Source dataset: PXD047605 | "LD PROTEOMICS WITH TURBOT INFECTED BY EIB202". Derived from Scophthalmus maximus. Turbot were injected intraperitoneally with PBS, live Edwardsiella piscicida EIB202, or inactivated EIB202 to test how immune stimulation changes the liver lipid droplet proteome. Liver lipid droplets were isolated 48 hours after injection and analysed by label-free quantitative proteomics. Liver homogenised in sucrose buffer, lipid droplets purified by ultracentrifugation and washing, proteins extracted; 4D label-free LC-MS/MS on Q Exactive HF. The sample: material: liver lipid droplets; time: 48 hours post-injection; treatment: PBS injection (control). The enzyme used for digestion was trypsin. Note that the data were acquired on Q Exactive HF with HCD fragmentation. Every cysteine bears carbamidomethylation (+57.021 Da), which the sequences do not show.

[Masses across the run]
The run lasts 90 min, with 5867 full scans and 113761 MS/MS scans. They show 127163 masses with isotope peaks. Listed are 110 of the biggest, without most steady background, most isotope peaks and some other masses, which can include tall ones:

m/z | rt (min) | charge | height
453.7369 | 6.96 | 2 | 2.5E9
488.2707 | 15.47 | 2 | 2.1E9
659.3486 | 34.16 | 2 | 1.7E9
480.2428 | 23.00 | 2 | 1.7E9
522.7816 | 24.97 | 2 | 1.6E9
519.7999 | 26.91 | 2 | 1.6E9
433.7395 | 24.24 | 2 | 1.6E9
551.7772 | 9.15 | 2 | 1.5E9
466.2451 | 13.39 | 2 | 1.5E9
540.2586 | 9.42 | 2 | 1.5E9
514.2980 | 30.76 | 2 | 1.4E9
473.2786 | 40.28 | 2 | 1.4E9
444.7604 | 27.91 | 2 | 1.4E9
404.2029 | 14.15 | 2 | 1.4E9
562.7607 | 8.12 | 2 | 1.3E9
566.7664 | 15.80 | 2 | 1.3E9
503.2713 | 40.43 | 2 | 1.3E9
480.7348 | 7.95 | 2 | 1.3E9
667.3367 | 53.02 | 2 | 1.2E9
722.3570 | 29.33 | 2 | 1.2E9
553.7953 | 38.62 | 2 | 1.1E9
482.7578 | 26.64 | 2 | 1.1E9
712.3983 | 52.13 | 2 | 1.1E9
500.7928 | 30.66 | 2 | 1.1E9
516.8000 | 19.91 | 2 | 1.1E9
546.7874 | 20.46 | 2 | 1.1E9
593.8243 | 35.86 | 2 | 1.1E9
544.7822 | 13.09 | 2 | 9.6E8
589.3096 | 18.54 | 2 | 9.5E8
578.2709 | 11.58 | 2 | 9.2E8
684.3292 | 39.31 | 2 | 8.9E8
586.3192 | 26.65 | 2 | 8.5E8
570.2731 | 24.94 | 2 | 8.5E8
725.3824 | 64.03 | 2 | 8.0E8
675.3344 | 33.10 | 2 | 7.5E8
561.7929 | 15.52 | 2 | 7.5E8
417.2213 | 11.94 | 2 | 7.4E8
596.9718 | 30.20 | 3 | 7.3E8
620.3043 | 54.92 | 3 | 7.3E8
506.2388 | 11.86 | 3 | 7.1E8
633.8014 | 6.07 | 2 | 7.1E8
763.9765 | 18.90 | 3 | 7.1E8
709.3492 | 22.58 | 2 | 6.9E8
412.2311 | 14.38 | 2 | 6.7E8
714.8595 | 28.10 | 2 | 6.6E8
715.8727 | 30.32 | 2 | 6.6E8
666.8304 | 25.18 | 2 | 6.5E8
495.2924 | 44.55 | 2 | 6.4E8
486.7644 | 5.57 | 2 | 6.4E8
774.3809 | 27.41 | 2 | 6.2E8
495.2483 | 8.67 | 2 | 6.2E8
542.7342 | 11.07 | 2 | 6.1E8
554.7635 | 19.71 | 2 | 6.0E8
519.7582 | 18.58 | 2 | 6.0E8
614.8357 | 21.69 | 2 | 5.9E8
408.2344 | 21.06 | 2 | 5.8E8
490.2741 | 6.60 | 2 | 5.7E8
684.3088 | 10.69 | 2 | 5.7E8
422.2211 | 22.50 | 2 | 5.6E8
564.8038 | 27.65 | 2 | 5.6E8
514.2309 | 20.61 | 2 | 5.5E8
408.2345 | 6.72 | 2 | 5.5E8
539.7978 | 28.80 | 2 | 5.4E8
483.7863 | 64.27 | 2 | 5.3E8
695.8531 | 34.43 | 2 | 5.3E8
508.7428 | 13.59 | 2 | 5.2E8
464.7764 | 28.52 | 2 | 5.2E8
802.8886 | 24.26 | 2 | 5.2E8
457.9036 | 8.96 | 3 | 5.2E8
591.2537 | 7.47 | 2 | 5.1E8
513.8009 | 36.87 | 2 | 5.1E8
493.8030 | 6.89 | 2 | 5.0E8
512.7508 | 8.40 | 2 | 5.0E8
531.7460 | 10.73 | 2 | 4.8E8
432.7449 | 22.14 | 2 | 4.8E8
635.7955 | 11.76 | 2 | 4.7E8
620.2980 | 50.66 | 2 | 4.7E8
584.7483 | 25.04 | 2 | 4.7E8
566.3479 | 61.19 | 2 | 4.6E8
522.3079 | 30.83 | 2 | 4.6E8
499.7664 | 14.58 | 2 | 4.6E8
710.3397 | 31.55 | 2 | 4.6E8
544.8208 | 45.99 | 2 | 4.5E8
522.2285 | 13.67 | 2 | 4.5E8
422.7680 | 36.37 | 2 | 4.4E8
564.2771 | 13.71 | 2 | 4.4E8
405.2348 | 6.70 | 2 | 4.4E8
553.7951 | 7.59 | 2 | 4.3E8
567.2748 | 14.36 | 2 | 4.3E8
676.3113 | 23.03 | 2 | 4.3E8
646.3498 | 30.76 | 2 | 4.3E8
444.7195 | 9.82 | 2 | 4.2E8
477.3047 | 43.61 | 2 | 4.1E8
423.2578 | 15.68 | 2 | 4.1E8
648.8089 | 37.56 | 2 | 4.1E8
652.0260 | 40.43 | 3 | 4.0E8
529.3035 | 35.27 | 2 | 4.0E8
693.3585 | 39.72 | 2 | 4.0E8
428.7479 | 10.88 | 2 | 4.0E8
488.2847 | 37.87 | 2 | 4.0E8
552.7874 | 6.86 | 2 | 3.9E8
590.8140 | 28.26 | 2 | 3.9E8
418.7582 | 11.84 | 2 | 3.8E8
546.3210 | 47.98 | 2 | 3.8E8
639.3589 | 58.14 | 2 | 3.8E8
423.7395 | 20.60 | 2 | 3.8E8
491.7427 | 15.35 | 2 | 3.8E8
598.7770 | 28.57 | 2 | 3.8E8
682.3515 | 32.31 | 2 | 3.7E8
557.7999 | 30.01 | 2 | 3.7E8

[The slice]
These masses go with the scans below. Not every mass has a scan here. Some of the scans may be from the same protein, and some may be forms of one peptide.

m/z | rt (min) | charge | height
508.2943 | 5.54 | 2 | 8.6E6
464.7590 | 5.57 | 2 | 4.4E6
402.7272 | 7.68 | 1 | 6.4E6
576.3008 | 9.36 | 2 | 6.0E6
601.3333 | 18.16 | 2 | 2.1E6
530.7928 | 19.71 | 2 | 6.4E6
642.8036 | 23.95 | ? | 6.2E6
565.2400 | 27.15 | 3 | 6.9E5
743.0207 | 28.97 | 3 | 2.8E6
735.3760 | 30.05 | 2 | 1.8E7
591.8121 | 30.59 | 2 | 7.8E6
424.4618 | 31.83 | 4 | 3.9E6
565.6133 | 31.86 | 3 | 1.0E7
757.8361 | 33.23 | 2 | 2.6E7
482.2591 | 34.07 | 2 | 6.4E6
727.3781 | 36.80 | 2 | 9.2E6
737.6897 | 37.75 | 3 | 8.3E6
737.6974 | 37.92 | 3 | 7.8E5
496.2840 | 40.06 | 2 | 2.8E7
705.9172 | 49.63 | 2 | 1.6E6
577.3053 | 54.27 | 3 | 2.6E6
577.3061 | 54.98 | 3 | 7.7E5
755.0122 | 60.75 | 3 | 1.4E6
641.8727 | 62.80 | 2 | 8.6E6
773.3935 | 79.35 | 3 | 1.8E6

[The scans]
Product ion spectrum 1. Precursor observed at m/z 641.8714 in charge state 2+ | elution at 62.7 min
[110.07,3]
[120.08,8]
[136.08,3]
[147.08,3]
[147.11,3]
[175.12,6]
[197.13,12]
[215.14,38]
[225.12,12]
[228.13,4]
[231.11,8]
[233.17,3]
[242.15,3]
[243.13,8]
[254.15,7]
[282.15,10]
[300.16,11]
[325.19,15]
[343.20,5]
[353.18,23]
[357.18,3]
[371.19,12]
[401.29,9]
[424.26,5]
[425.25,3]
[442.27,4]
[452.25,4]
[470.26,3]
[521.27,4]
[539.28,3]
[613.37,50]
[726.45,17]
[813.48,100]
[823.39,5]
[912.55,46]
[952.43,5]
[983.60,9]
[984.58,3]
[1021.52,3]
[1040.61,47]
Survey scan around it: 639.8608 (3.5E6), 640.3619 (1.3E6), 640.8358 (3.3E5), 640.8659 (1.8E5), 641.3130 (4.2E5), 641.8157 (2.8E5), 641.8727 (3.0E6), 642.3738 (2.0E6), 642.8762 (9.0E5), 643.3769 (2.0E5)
Peaks accounted for: y1 = 175.12, y3 = 401.29, y5 = 613.37, y6 = 726.45, y7 = 813.48, y8 = 912.55, y9 = 983.60, y10 = 1040.61, b2 = 243.13, b3 = 300.16, b4 = 371.19, b5 = 470.26, b2-H2O = 225.12, b3-H2O = 282.15, b4-H2O = 353.18, b5-H2O = 452.25, b6-H2O = 539.28, a2 = 215.14, a4 = 343.20, a5 = 442.27, GAV internal = 228.13, LGA internal = 242.15
Call: ELGAVSLPDIIR (prob. 0.99)
Protein: Signal transducer and activator of transcription (STAT1, A0A8D3AN01)

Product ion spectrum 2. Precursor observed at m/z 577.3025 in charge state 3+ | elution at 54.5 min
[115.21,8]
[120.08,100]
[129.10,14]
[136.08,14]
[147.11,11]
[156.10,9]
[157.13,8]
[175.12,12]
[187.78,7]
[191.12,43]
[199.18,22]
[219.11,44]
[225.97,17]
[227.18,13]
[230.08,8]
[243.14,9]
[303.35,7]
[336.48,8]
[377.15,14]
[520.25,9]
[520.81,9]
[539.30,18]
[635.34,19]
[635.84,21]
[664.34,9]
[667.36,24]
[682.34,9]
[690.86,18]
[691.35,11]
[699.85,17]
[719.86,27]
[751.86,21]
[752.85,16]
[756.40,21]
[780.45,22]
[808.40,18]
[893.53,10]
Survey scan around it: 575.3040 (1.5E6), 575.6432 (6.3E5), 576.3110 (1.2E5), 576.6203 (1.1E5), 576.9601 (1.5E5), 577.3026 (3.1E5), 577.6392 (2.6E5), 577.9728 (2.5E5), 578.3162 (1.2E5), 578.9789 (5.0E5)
Peaks accounted for: y1 = 175.12, y4 = 539.30, y5 = 667.36, y6 = 780.45, y7 = 893.53, y8^2 = 520.81, y10^2 = 635.34, y11^2 = 699.85, y12^2 = 756.40, b2 = 219.11, y11-H2O^2 = 690.86, y11-NH3^2 = 691.35, a2 = 191.12, LL-CO internal = 199.18, LL internal = 227.18, NN(deam)F internal = 377.15, imm. F = 120.08, y10^2 isotope = 635.84
Call: FALENN(deam)FLLQHNIR (prob. 0.60); else FALEN(deam)NFLLQHNIR (prob. 0.40)
The site of the modification is ambiguous.
Protein: Signal transducer and activator of transcription (STAT1, A0A8D3AN01)

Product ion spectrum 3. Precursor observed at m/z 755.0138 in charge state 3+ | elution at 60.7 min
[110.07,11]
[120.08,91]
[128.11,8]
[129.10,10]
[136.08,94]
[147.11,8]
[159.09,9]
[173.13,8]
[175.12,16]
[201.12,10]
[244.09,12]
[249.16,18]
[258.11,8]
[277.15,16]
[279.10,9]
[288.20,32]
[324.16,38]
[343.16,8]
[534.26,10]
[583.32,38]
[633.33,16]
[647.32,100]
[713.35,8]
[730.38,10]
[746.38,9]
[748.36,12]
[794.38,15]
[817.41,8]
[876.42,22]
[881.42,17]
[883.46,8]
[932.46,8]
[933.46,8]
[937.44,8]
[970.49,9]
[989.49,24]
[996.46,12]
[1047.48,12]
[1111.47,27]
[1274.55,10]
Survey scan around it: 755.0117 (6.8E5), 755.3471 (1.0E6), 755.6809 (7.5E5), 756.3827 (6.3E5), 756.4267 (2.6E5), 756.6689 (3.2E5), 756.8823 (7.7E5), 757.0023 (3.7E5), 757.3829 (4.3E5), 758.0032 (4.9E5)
Peaks accounted for: y1 = 175.12, y2 = 288.20, y5 = 647.32, y5^2 = 324.16, y6 = 794.38, y7 = 881.42, y8 = 996.46, y9 = 1111.47, y10 = 1274.55, b2 = 277.15, b4 = 534.26, b5 = 633.33, b6 = 748.36, b7 = 876.42, b8 = 989.49, y5-CH4SO = 583.32, y9-CH4SO = 1047.48, a2 = 249.16, DQ internal = 244.09, EQ internal = 258.11, YD internal = 279.10, QVD internal = 343.16, imm. F = 120.08, imm. Y = 136.08
Call: YLEQVDQLYDDSFPM(ox)DIR (prob. 0.99)
Protein: Signal transducer and activator of transcription (STAT1, A0A8D3AN01)

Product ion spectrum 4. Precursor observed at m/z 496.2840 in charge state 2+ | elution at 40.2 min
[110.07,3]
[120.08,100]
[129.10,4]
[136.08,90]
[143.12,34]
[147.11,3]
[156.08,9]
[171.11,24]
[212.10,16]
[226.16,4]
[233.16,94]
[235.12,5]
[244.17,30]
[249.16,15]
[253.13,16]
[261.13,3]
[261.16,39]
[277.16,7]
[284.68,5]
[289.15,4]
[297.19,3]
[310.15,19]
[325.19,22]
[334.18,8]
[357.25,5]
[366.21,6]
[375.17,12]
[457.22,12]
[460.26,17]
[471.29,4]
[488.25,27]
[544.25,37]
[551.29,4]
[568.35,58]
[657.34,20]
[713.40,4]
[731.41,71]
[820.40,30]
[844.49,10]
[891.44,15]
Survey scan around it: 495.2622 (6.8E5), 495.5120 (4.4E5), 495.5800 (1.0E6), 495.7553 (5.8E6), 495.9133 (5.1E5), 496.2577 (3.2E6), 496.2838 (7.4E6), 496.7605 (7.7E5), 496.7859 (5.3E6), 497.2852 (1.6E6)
Peaks accounted for: y1 = 147.11, y2 = 244.17, y3 = 357.25, y4 = 471.29, y5 = 568.35, y5^2 = 284.68, y6 = 731.41, y6^2 = 366.21, y7 = 844.49, b2 = 261.16, y1-H2O = 129.10, y2-H2O = 226.16, a2 = 233.16, PN internal = 212.10, LY-CO internal = 249.16, YP internal = 261.13, LY internal = 277.16, PNI internal = 325.19, YPN internal = 375.17, LYPN internal = 488.25, imm. F = 120.08, imm. Y = 136.08
Call: FLYPNIPK (prob. 0.99)
Protein: Signal transducer and activator of transcription (STAT1, A0A8D3AN01)

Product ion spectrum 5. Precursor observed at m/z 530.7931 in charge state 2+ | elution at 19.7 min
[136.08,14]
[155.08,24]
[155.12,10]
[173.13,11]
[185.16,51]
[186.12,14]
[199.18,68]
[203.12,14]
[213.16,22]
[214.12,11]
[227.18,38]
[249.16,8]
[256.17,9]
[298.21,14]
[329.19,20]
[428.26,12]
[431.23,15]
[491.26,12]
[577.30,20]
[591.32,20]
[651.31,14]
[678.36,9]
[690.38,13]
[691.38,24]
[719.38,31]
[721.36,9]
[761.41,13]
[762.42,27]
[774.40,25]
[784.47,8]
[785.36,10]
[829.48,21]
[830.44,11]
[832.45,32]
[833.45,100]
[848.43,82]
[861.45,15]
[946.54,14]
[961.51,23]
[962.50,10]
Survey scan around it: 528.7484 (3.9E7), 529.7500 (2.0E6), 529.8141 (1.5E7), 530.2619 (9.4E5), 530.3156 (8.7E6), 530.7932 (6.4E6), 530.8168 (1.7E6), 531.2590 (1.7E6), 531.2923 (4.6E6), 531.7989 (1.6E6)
Peaks accounted for: y3 = 329.19, y4 = 428.26, y5 = 591.32, y6 = 719.38, y7 = 848.43, y8 = 961.51, b2 = 213.16, a2 = 185.16, imm. Y = 136.08
Call: VLEQYVGPR (prob. 0.99)
Protein: Signal transducer and activator of transcription (STAT1, A0A8D3AN01)
Further peaks fit a co-eluting peptide: ILAALSGQASK (2+, m/z 529.81): b2 = 227.18, b3 = 298.21, y6 = 577.30, y7 = 690.38, y8 = 761.41, y9 = 832.45

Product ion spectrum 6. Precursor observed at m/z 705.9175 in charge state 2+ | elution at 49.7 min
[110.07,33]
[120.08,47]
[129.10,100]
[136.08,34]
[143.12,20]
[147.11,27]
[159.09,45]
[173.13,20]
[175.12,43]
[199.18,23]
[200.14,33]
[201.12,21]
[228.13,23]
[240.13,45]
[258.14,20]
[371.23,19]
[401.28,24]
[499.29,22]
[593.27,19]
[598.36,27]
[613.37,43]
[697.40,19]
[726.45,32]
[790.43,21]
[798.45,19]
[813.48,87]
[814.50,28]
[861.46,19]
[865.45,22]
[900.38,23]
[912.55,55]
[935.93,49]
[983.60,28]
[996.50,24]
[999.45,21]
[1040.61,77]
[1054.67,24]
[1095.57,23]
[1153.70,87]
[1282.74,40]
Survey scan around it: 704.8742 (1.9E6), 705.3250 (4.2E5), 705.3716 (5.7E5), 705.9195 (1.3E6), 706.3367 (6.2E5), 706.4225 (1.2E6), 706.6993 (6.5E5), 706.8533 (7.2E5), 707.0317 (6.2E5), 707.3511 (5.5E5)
Against scan 1, this peptide measures about 128.09 Da heavier. Shared peaks include scan 1's y1, y3, y5, y6, y7, y8, y9 and y10. Shifted by that mass: that scan's b2 to 371.23 (b3 here), b4 to 499.29 (b5 here), b5 to 598.36 (b6 here).
Peaks accounted for: y1 = 175.12, y3 = 401.28, y5 = 613.37, y6 = 726.45, y7 = 813.48, y8 = 912.55, y9 = 983.60, y10 = 1040.61, y11 = 1153.70, y12 = 1282.74, b2 = 258.14, b3 = 371.23, b5 = 499.29, b6 = 598.36, b2-H2O = 240.13, parent-NH3^2 = 697.40, SL-CO internal = 173.13, SL internal = 201.12, GAV internal = 228.13
Call: KELGAVSLPDIIR (prob. 0.99)
Protein: Signal transducer and activator of transcription (STAT1, A0A8D3AN01)

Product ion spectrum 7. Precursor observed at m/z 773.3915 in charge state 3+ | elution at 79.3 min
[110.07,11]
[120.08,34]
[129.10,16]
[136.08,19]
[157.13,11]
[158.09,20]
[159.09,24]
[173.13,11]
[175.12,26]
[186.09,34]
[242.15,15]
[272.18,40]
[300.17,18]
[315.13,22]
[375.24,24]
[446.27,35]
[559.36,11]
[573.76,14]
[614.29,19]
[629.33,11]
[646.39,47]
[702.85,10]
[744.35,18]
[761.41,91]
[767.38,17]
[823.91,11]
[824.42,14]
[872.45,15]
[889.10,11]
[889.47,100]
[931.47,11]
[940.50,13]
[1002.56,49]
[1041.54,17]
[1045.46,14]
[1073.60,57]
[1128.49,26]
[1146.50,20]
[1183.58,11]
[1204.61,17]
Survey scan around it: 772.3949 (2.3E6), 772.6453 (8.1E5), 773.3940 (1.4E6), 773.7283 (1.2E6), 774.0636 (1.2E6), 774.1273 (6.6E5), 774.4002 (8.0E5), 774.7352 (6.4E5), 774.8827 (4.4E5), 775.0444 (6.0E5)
Peaks accounted for: y1 = 175.12, y3 = 375.24, y4 = 446.27, y5 = 559.36, y6 = 646.39, y7 = 761.41, y8 = 889.47, y9 = 1002.56, y10 = 1073.60, b2 = 300.17, b5 = 629.33, b6 = 744.35, b8 = 1045.46, b9 = 1146.50, y1-NH3 = 158.09, y8-NH3 = 872.45, b9-H2O = 1128.49, a2 = 272.18, LQ internal = 242.15, imm. W = 159.09
Call: WIESIDWDTVALQDSLATVR (prob. 0.99)
Protein: Signal transducer and activator of transcription (STAT1, A0A8D3AN01)

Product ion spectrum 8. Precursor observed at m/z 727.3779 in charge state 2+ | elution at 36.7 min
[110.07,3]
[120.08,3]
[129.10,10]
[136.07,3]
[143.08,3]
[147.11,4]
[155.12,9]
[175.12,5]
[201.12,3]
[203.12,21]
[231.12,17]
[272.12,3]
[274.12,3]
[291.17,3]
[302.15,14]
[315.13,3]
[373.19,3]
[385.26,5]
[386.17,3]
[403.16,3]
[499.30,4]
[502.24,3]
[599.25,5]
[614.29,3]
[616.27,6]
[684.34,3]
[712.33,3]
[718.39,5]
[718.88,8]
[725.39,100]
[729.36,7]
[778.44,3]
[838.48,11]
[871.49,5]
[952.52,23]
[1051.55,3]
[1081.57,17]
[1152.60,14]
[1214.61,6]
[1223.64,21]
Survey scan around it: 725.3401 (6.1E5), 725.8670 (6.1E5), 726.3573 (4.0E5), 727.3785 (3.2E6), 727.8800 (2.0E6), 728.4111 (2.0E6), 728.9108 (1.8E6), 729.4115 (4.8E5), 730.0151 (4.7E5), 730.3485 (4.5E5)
Peaks accounted for: y1 = 175.12, y3 = 385.26, y4 = 499.30, y6 = 725.39, y7 = 838.48, y8 = 952.52, y9 = 1081.57, y10 = 1152.60, y11 = 1223.64, b2 = 231.12, b3 = 302.15, b4 = 373.19, b5 = 502.24, b6 = 616.27, b7 = 729.36, b6-NH3 = 599.25, b7-NH3 = 712.33, a2 = 203.12, AA internal = 143.08, AAE internal = 272.12, MAA internal = 274.12, AEN internal = 315.13, AAEN internal = 386.17, MAAE internal = 403.16
Call: VMAAENIPENPLR (prob. 0.99)
Protein: Signal transducer and activator of transcription (STAT1, A0A8D3AN01)

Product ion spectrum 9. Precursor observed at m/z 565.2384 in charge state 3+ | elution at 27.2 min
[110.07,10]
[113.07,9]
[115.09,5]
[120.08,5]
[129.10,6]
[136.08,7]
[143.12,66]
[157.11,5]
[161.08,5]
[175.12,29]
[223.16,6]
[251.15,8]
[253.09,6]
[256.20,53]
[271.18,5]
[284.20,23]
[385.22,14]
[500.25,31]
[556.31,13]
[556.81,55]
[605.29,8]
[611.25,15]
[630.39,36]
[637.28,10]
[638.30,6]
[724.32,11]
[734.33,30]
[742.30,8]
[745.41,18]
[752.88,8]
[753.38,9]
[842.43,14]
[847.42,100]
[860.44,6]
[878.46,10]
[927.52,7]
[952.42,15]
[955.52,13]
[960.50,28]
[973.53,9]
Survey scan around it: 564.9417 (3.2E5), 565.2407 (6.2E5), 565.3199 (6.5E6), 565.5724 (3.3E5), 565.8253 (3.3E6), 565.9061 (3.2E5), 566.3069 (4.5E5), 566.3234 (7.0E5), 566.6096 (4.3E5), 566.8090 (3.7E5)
Peaks accounted for: y5 = 637.28, y6 = 724.32, y8 = 952.42, b2 = 251.15, b5 = 611.25, b6 = 742.30, y1-H2O = 129.10, a2 = 223.16, imm. H = 110.07, imm. Y = 136.08
Call: LHDNMMPMSPDDYK (prob. 0.90)
Protein: Signal transducer and activator of transcription (STAT1, A0A8D3AN01)
Further peaks fit a co-eluting peptide: RLDDLASAIR (2+, m/z 565.32): y1 = 175.12, b3 = 385.22, b4 = 500.25, y6 = 630.39, y8 = 860.44, b9 = 955.52

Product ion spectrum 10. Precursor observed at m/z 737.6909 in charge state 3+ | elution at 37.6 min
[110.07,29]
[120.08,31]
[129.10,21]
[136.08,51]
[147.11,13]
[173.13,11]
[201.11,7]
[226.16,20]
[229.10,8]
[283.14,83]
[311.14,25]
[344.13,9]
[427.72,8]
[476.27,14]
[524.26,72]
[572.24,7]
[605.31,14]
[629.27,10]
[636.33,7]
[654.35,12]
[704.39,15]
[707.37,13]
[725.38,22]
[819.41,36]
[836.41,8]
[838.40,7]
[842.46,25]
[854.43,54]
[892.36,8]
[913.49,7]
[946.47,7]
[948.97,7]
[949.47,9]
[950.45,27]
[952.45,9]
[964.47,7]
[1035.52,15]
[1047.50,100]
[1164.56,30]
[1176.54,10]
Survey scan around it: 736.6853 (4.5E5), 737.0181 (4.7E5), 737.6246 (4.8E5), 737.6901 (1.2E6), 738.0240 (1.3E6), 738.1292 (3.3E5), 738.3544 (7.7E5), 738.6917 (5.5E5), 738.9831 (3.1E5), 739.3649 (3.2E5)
Peaks accounted for: y1 = 147.11, y4 = 476.27, y5 = 605.31, y6 = 704.39, y7 = 819.41, y8 = 950.45, y9 = 1047.50, y9^2 = 524.26, y10 = 1176.54, y15^2 = 838.40, b2 = 311.14, b8 = 964.47, b9 = 1035.52, b10 = 1164.56, y1-H2O = 129.10, b8-H2O = 946.47, a2 = 283.14, PM-CO internal = 201.11, PK internal = 226.16, PM internal = 229.10, PMD internal = 344.13, PMDVE internal = 572.24, PKPTET internal = 654.35, imm. F = 120.08, imm. Y = 136.08
Call: FYPKPTETAEPMDVESLEK (prob. 0.99)
Protein: Signal transducer and activator of transcription (STAT1, A0A8D3AN01)

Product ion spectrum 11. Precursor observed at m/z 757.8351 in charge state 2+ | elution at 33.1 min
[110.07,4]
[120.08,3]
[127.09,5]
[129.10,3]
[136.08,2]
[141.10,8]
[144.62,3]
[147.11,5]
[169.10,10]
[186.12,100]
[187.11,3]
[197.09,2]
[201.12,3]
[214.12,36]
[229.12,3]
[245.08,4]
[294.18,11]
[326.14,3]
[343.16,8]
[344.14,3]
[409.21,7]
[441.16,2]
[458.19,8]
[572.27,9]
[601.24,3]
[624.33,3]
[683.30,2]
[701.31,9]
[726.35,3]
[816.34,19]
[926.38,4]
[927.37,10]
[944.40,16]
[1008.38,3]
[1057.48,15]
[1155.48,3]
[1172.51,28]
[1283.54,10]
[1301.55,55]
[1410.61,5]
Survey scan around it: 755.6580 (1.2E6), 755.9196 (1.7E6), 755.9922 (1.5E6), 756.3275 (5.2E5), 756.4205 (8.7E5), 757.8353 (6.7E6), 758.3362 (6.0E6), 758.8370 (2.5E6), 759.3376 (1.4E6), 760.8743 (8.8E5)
Peaks accounted for: y1 = 147.11, y2 = 294.18, y3 = 409.21, y4 = 572.27, y5 = 701.31, y6 = 816.34, y7 = 944.40, y8 = 1057.48, y9 = 1172.51, y10 = 1301.55, b2 = 214.12, b3 = 343.16, b4 = 458.19, y1-H2O = 129.10, y5-H2O = 683.30, y7-NH3 = 927.37, y9-NH3 = 1155.48, y10-H2O = 1283.54, b2-NH3 = 197.09, b3-NH3 = 326.14, b4-NH3 = 441.16, a2 = 186.12, VE-CO internal = 201.12, VE internal = 229.12, ED internal = 245.08, VED internal = 344.14, imm. F = 120.08, imm. Y = 136.08
Call: NVEDLQDEYDFK (prob. 0.99)
Protein: Signal transducer and activator of transcription (STAT1, A0A8D3AN01)

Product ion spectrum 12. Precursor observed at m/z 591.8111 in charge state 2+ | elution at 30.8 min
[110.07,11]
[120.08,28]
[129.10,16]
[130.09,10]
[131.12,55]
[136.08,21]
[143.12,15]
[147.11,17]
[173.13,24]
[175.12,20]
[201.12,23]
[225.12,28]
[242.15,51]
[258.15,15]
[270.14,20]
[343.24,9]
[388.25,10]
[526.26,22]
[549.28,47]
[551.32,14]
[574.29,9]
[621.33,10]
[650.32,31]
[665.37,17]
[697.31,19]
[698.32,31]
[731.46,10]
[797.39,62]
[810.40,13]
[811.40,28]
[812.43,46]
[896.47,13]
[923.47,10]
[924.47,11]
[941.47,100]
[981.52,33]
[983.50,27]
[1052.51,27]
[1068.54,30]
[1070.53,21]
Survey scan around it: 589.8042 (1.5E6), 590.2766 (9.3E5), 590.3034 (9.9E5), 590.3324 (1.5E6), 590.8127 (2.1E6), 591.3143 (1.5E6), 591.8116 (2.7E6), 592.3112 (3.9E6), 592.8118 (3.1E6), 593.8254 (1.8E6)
Peaks accounted for: y1 = 147.11, y3 = 388.25, y4 = 551.32, y5 = 665.37, y6 = 812.43, y7 = 941.47, b2 = 242.15, y1-H2O = 129.10, y1-NH3 = 130.09, y7-H2O = 923.47, y8-NH3 = 1052.51, y8-H2O^2 = 526.26, b2-NH3 = 225.12, imm. F = 120.08, imm. Y = 136.08, y7-H2O isotope = 924.47
Call: LQEFNYQLK (prob. 0.99)
Protein: Signal transducer and activator of transcription (STAT1, A0A8D3AN01)

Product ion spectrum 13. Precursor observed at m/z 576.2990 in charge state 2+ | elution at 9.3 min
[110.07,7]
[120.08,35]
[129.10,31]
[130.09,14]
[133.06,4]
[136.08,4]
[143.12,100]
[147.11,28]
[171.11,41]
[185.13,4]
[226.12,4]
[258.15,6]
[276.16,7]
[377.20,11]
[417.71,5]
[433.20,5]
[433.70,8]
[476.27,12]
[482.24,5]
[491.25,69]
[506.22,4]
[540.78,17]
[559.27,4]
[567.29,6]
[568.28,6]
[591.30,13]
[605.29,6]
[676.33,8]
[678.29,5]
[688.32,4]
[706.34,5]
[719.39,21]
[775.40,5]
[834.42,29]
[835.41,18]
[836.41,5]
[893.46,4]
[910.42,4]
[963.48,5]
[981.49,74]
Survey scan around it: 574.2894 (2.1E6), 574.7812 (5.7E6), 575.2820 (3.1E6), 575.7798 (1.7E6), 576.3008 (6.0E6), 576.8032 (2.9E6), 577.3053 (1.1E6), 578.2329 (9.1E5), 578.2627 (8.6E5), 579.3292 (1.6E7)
Peaks accounted for: y1 = 147.11, y2 = 276.16, y3 = 377.20, y4 = 476.27, y5 = 591.30, y6 = 719.39, y7 = 834.42, y7^2 = 417.71, y8 = 981.49, y8^2 = 491.25, y9^2 = 540.78, b2 = 171.11, b6 = 676.33, b7 = 775.40, y1-H2O = 129.10, y1-NH3 = 130.09, y2-H2O = 258.15, y8-H2O = 963.48, y8-H2O^2 = 482.24, a2 = 143.12, parent-H2O^2 = 567.29, FDKD internal = 506.22, imm. F = 120.08
Call: AVFDKDVTEK (prob. 0.99)
Protein: Signal transducer and activator of transcription (STAT1, A0A8D3AN01)

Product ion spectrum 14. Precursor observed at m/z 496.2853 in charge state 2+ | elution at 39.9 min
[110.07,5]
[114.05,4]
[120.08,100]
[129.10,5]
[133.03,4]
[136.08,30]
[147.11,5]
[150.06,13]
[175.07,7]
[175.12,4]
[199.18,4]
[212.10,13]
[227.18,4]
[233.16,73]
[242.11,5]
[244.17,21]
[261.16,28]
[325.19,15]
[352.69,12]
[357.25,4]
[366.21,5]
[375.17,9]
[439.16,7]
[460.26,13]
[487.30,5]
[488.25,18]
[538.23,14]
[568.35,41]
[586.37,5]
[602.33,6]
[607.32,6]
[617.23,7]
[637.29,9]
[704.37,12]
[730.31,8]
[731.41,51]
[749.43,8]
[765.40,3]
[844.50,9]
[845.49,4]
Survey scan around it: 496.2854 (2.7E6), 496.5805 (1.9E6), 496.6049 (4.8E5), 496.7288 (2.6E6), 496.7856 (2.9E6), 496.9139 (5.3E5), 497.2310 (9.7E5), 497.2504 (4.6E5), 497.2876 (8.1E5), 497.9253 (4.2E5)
Same precursor as scan 4 and at about the same time. Shared peaks include that scan's b2, y1, y2, y3, y5, y6, y6^2 and y7.
Peaks accounted for: y1 = 147.11, y2 = 244.17, y3 = 357.25, y5 = 568.35, y6 = 731.41, y6^2 = 366.21, y7 = 844.50, b2 = 261.16, y1-H2O = 129.10, a2 = 233.16, PN internal = 212.10, PNI internal = 325.19, YPN internal = 375.17, LYPN internal = 488.25, imm. F = 120.08, imm. Y = 136.08
Call: FLYPNIPK (prob. 0.99)
Protein: Signal transducer and activator of transcription (STAT1, A0A8D3AN01)

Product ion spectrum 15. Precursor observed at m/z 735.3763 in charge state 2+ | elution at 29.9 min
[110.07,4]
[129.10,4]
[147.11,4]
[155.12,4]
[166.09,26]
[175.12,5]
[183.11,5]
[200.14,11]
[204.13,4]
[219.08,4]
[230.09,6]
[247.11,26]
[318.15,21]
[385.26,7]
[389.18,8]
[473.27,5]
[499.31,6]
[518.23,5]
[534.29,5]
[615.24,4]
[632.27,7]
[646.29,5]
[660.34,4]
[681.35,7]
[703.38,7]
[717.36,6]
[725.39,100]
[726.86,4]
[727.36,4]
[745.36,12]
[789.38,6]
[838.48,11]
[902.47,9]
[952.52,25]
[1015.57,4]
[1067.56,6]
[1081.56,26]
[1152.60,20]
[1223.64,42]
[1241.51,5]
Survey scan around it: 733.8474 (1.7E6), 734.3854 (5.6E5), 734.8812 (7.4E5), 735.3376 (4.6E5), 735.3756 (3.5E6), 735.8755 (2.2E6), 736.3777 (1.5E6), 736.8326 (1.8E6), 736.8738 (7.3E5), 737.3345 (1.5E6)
Compared with scan 8, the neutral mass is about 16.00 Da heavier. Recurring here: scan 8's y1, y3, y6, y7, y8, y9, y10 and y11. Shifted by that mass: scan 8's b2 to 247.11, b3 to 318.15, b4 to 389.18, b5 to 518.23, b6 to 632.27.
Peaks accounted for: y1 = 175.12, y3 = 385.26, y6 = 725.39, y7 = 838.48, y8 = 952.52, y9 = 1081.56, y10 = 1152.60, y11 = 1223.64, b2 = 247.11, b3 = 318.15, b4 = 389.18, b5 = 518.23, b6 = 632.27, b7 = 745.36, b2-CH4SO = 183.11, b6-NH3 = 615.24, b7-CH4SO = 681.35, a7 = 717.36, parent-CH4SO^2 = 703.38, parent-NH3^2 = 726.86, M(ox)A internal = 219.08, parent-NH3^2 isotope = 727.36
Call: VM(ox)AAENIPENPLR (prob. 0.99)
Protein: Signal transducer and activator of transcription (STAT1, A0A8D3AN01)

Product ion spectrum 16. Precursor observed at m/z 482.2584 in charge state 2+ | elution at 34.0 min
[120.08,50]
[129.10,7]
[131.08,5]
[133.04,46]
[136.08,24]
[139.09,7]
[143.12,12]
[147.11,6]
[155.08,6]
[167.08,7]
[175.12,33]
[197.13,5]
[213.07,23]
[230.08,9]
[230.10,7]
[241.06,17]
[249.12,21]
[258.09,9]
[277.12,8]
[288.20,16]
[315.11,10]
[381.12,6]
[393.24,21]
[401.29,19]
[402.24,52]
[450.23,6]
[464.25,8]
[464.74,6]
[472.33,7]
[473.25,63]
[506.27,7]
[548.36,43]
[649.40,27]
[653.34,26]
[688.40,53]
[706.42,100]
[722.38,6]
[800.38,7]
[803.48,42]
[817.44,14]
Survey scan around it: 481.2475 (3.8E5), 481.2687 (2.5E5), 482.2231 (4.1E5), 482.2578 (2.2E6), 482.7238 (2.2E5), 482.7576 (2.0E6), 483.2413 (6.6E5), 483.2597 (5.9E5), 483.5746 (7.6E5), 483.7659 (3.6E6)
Peaks accounted for: y1 = 175.12, y2 = 288.20, y3 = 401.29, y4 = 548.36, y5 = 649.40, y6 = 706.42, y7 = 803.48, y7^2 = 402.24, b2 = 258.09, b3 = 315.11, y7-H2O^2 = 393.24, a1 = 133.04, parent-H2O^2 = 473.25, PG internal = 155.08, TF internal = 249.12, imm. F = 120.08
Call: CPGTFLLR (prob. 0.99)
Protein: Signal transducer and activator of transcription (STAT1, A0A8D3AN01)

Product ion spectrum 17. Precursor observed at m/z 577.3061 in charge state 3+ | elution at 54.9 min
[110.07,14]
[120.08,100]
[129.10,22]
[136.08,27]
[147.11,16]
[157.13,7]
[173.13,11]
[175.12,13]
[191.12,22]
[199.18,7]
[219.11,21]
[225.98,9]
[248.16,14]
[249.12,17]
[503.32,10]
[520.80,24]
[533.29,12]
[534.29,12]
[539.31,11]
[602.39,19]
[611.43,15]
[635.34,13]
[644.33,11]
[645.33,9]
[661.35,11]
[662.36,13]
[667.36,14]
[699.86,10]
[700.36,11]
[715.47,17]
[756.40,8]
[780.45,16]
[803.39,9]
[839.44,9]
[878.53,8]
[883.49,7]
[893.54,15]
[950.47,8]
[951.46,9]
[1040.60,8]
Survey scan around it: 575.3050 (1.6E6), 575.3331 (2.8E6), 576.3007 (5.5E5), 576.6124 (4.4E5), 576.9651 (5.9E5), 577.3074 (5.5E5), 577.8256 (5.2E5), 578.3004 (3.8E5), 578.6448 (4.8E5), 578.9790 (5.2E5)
Peaks accounted for: y1 = 175.12, y4 = 539.31, y5 = 667.36, y6 = 780.45, y7 = 893.54, y8 = 1040.60, y8^2 = 520.80, y10^2 = 635.34, y11^2 = 699.86, y12^2 = 756.40, b2 = 219.11, b8 = 950.47, a2 = 191.12, imm. H = 110.07, imm. F = 120.08, y11^2 isotope = 700.36
Call: FALENN(deam)FLLQHNIR (prob. 0.60); else FALEN(deam)NFLLQHNIR (prob. 0.40)
The site of the modification is ambiguous.
Protein: Signal transducer and activator of transcription (STAT1, A0A8D3AN01)

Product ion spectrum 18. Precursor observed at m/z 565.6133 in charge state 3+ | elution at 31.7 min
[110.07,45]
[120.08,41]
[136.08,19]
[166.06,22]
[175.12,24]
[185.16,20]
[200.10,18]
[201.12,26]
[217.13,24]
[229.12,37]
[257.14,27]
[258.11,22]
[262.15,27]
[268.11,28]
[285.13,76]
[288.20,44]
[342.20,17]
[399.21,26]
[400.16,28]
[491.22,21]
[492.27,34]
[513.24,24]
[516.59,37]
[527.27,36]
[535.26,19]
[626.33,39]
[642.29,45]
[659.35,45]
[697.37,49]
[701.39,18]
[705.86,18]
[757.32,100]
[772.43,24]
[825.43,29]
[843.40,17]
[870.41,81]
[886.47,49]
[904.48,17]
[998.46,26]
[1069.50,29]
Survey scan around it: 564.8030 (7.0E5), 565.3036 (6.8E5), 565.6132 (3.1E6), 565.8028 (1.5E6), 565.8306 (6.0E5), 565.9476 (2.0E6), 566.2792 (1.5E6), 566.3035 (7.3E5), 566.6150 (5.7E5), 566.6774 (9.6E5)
Peaks accounted for: y1 = 175.12, y2 = 262.15, y3 = 399.21, y4 = 527.27, y5 = 642.29, y6 = 757.32, y7 = 870.41, y8 = 998.46, y9 = 1069.50, y9^2 = 535.26, y12^2 = 705.86, y13^3 = 516.59, b2 = 285.13, b3 = 400.16, b4 = 513.24, b5 = 626.33, b6 = 697.37, b7 = 825.43, y8-NH3^2 = 491.22, a2 = 257.14, AQ internal = 200.10, DL-CO internal = 201.12, DL internal = 229.12, DLL internal = 342.20, imm. H = 110.07, imm. F = 120.08
Call: FHDLLAQLDDQHSR (prob. 0.99)
Protein: Signal transducer and activator of transcription (STAT1, A0A8D3AN01)

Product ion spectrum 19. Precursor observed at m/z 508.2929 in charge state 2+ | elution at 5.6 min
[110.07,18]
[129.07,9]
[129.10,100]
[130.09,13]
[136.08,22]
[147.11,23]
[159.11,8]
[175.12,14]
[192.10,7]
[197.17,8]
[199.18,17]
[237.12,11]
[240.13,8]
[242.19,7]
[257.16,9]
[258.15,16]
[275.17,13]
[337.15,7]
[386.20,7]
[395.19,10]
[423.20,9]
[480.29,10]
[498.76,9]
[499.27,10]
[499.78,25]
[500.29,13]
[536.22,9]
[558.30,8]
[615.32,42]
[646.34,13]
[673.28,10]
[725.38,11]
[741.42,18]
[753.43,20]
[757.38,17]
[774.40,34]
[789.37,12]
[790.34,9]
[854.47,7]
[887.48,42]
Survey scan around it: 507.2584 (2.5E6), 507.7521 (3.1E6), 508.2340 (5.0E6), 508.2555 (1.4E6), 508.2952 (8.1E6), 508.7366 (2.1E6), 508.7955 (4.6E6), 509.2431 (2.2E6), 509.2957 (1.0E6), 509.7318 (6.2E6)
Peaks accounted for: y1 = 147.11, y2 = 275.17, y5 = 646.34, y6 = 774.40, y7 = 887.48, b2 = 242.19, b6 = 741.42, y1-H2O = 129.10, y1-NH3 = 130.09, y2-H2O = 257.16, y2-NH3 = 258.15, y3-H2O = 386.20, y6-NH3 = 757.38, parent-NH3^2 = 499.78
Call: KLQELEQK (prob. 0.98)
Protein: Signal transducer and activator of transcription (STAT1, A0A8D3AN01)

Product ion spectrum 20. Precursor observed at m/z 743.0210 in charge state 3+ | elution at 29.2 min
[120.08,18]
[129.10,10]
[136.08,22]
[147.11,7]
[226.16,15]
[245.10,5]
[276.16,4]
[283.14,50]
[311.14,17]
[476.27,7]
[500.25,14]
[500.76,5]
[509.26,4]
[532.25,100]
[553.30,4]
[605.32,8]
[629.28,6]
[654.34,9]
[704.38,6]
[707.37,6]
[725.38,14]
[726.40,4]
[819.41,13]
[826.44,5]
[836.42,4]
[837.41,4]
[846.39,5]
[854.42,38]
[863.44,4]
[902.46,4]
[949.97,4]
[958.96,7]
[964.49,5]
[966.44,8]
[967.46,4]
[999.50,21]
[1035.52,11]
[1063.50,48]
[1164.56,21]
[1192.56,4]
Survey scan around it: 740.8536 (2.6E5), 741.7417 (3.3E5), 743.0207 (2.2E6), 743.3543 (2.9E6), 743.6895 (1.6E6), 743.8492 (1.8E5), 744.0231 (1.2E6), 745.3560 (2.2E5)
Compared with scan 10, this peptide measures about 15.99 Da heavier. Recurring here: scan 10's b8, b9, b10, y1, y4, y5, y6 and y7. Shifted by that mass, divided by the ion's charge: that scan's y8 to 966.44, y9 to 1063.50, y9^2 to 532.25, y10 to 1192.56, y15^2 to 846.39.
Peaks accounted for: y1 = 147.11, y2 = 276.16, y4 = 476.27, y5 = 605.32, y6 = 704.38, y7 = 819.41, y8 = 966.44, y9 = 1063.50, y9^2 = 532.25, y10 = 1192.56, y15^2 = 846.39, y17^2 = 958.96, b2 = 311.14, b7 = 863.44, b8 = 964.49, b9 = 1035.52, b10 = 1164.56, y1-H2O = 129.10, y9-CH4SO = 999.50, y9-CH4SO^2 = 500.25, y17-H2O^2 = 949.97, b9-H2O^2 = 509.26, b17-H2O^2 = 967.46, a2 = 283.14, PK internal = 226.16, PM(ox) internal = 245.10, PKPTE internal = 553.30, PTETAE internal = 629.28, PKPTET internal = 654.34, imm. F = 120.08, imm. Y = 136.08
Call: FYPKPTETAEPM(ox)DVESLEK (prob. 0.99)
Protein: Signal transducer and activator of transcription (STAT1, A0A8D3AN01)

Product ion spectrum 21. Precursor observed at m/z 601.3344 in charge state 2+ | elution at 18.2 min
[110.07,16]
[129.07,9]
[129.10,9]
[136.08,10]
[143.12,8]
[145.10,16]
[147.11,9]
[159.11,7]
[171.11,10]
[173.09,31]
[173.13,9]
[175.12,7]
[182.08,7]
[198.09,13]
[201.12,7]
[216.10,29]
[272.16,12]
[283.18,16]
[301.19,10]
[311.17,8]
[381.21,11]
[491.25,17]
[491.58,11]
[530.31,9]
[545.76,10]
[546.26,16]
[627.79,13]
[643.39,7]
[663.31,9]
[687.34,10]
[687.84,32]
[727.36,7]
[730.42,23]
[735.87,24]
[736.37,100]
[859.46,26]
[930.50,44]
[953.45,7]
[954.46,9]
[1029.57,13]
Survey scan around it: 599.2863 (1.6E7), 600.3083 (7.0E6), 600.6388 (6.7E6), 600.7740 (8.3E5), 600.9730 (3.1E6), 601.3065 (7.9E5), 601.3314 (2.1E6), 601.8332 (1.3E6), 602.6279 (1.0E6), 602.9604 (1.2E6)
Peaks accounted for: y1 = 175.12, y4 = 530.31, y5 = 643.39, y6 = 730.42, y7 = 859.46, y8 = 930.50, y9 = 1029.57, b2 = 173.09, b3 = 272.16, a2 = 145.10
Call: TAVAESLQQVR (prob. 0.99)
Protein: Signal transducer and activator of transcription (STAT1, A0A8D3AN01)

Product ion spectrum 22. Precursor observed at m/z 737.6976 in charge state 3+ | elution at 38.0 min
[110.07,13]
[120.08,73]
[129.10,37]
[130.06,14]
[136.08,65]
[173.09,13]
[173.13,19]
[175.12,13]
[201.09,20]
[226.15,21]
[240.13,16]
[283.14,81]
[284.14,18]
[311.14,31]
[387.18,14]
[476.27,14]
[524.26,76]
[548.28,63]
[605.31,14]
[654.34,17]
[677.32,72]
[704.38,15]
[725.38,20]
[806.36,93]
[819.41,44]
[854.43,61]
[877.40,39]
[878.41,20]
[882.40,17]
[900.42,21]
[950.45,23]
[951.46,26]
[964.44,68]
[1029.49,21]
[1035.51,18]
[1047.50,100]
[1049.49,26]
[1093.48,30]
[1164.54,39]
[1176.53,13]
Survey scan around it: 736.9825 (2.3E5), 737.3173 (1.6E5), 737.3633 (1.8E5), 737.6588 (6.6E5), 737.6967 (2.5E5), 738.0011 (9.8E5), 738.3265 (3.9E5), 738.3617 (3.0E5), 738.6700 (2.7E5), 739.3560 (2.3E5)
Same precursor as scan 10 and at about the same time. Shared peaks include that scan's y4, y5, y6, y7, y8, y9, y9^2 and y10.
Peaks accounted for: y4 = 476.27, y5 = 605.31, y6 = 704.38, y7 = 819.41, y8 = 950.45, y9 = 1047.50, y9^2 = 524.26, y10 = 1176.53, b2 = 311.14, b9 = 1035.51, b10 = 1164.54, y1-H2O = 129.10, y9-H2O = 1029.49, a2 = 283.14, TA internal = 173.09, AE internal = 201.09, PK internal = 226.15, PKPTET internal = 654.34, imm. F = 120.08, imm. Y = 136.08, y8 isotope = 951.46
Call: FYPKPTETAEPMDVESLEK (prob. 0.90)
Protein: Signal transducer and activator of transcription (STAT1, A0A8D3AN01)

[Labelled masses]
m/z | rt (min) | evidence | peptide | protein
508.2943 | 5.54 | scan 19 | KLQELEQK | STAT1
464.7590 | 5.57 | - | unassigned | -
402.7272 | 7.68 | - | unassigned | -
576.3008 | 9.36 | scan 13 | AVFDKDVTEK | STAT1
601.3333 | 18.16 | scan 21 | TAVAESLQQVR | STAT1
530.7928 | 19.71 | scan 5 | VLEQYVGPR | STAT1
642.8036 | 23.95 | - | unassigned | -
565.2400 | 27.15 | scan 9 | LHDNMMPMSPDDYK | STAT1
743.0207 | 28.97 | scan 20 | FYPKPTETAEPM(ox)DVESLEK | STAT1
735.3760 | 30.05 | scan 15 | VM(ox)AAENIPENPLR | STAT1
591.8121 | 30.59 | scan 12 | LQEFNYQLK | STAT1
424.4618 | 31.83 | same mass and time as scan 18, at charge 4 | FHDLLAQLDDQHSR | STAT1
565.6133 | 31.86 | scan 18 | FHDLLAQLDDQHSR | STAT1
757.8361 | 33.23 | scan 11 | NVEDLQDEYDFK | STAT1
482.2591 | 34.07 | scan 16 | CPGTFLLR | STAT1
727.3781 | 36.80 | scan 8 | VMAAENIPENPLR | STAT1
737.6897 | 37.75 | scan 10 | FYPKPTETAEPMDVESLEK | STAT1
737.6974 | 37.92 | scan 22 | FYPKPTETAEPMDVESLEK | STAT1
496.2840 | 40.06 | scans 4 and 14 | FLYPNIPK | STAT1
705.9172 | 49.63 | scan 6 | KELGAVSLPDIIR | STAT1
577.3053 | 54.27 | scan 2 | FALENN(deam)FLLQHNIR (site uncertain) | STAT1
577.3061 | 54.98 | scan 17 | FALENN(deam)FLLQHNIR (site uncertain) | STAT1
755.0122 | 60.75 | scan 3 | YLEQVDQLYDDSFPM(ox)DIR | STAT1
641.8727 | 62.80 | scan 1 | ELGAVSLPDIIR | STAT1
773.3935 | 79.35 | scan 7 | WIESIDWDTVALQDSLATVR | STAT1

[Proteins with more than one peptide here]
- Scans 1, 2, 3, 4, 5, 6, 7, 8, 9, 10, 11, 12, 13, 14, 15, 16, 17, 18, 19, 20, 21 and 22: 17 peptides of Signal transducer and activator of transcription (STAT1, A0A8D3AN01). These scans cover residues 14-31, 37-84, 160-171, 262-272, 277-284, 349-357, 360-369, 592-599, 633-645, 649-669, 676-694 and 713-735 of its 787 residues.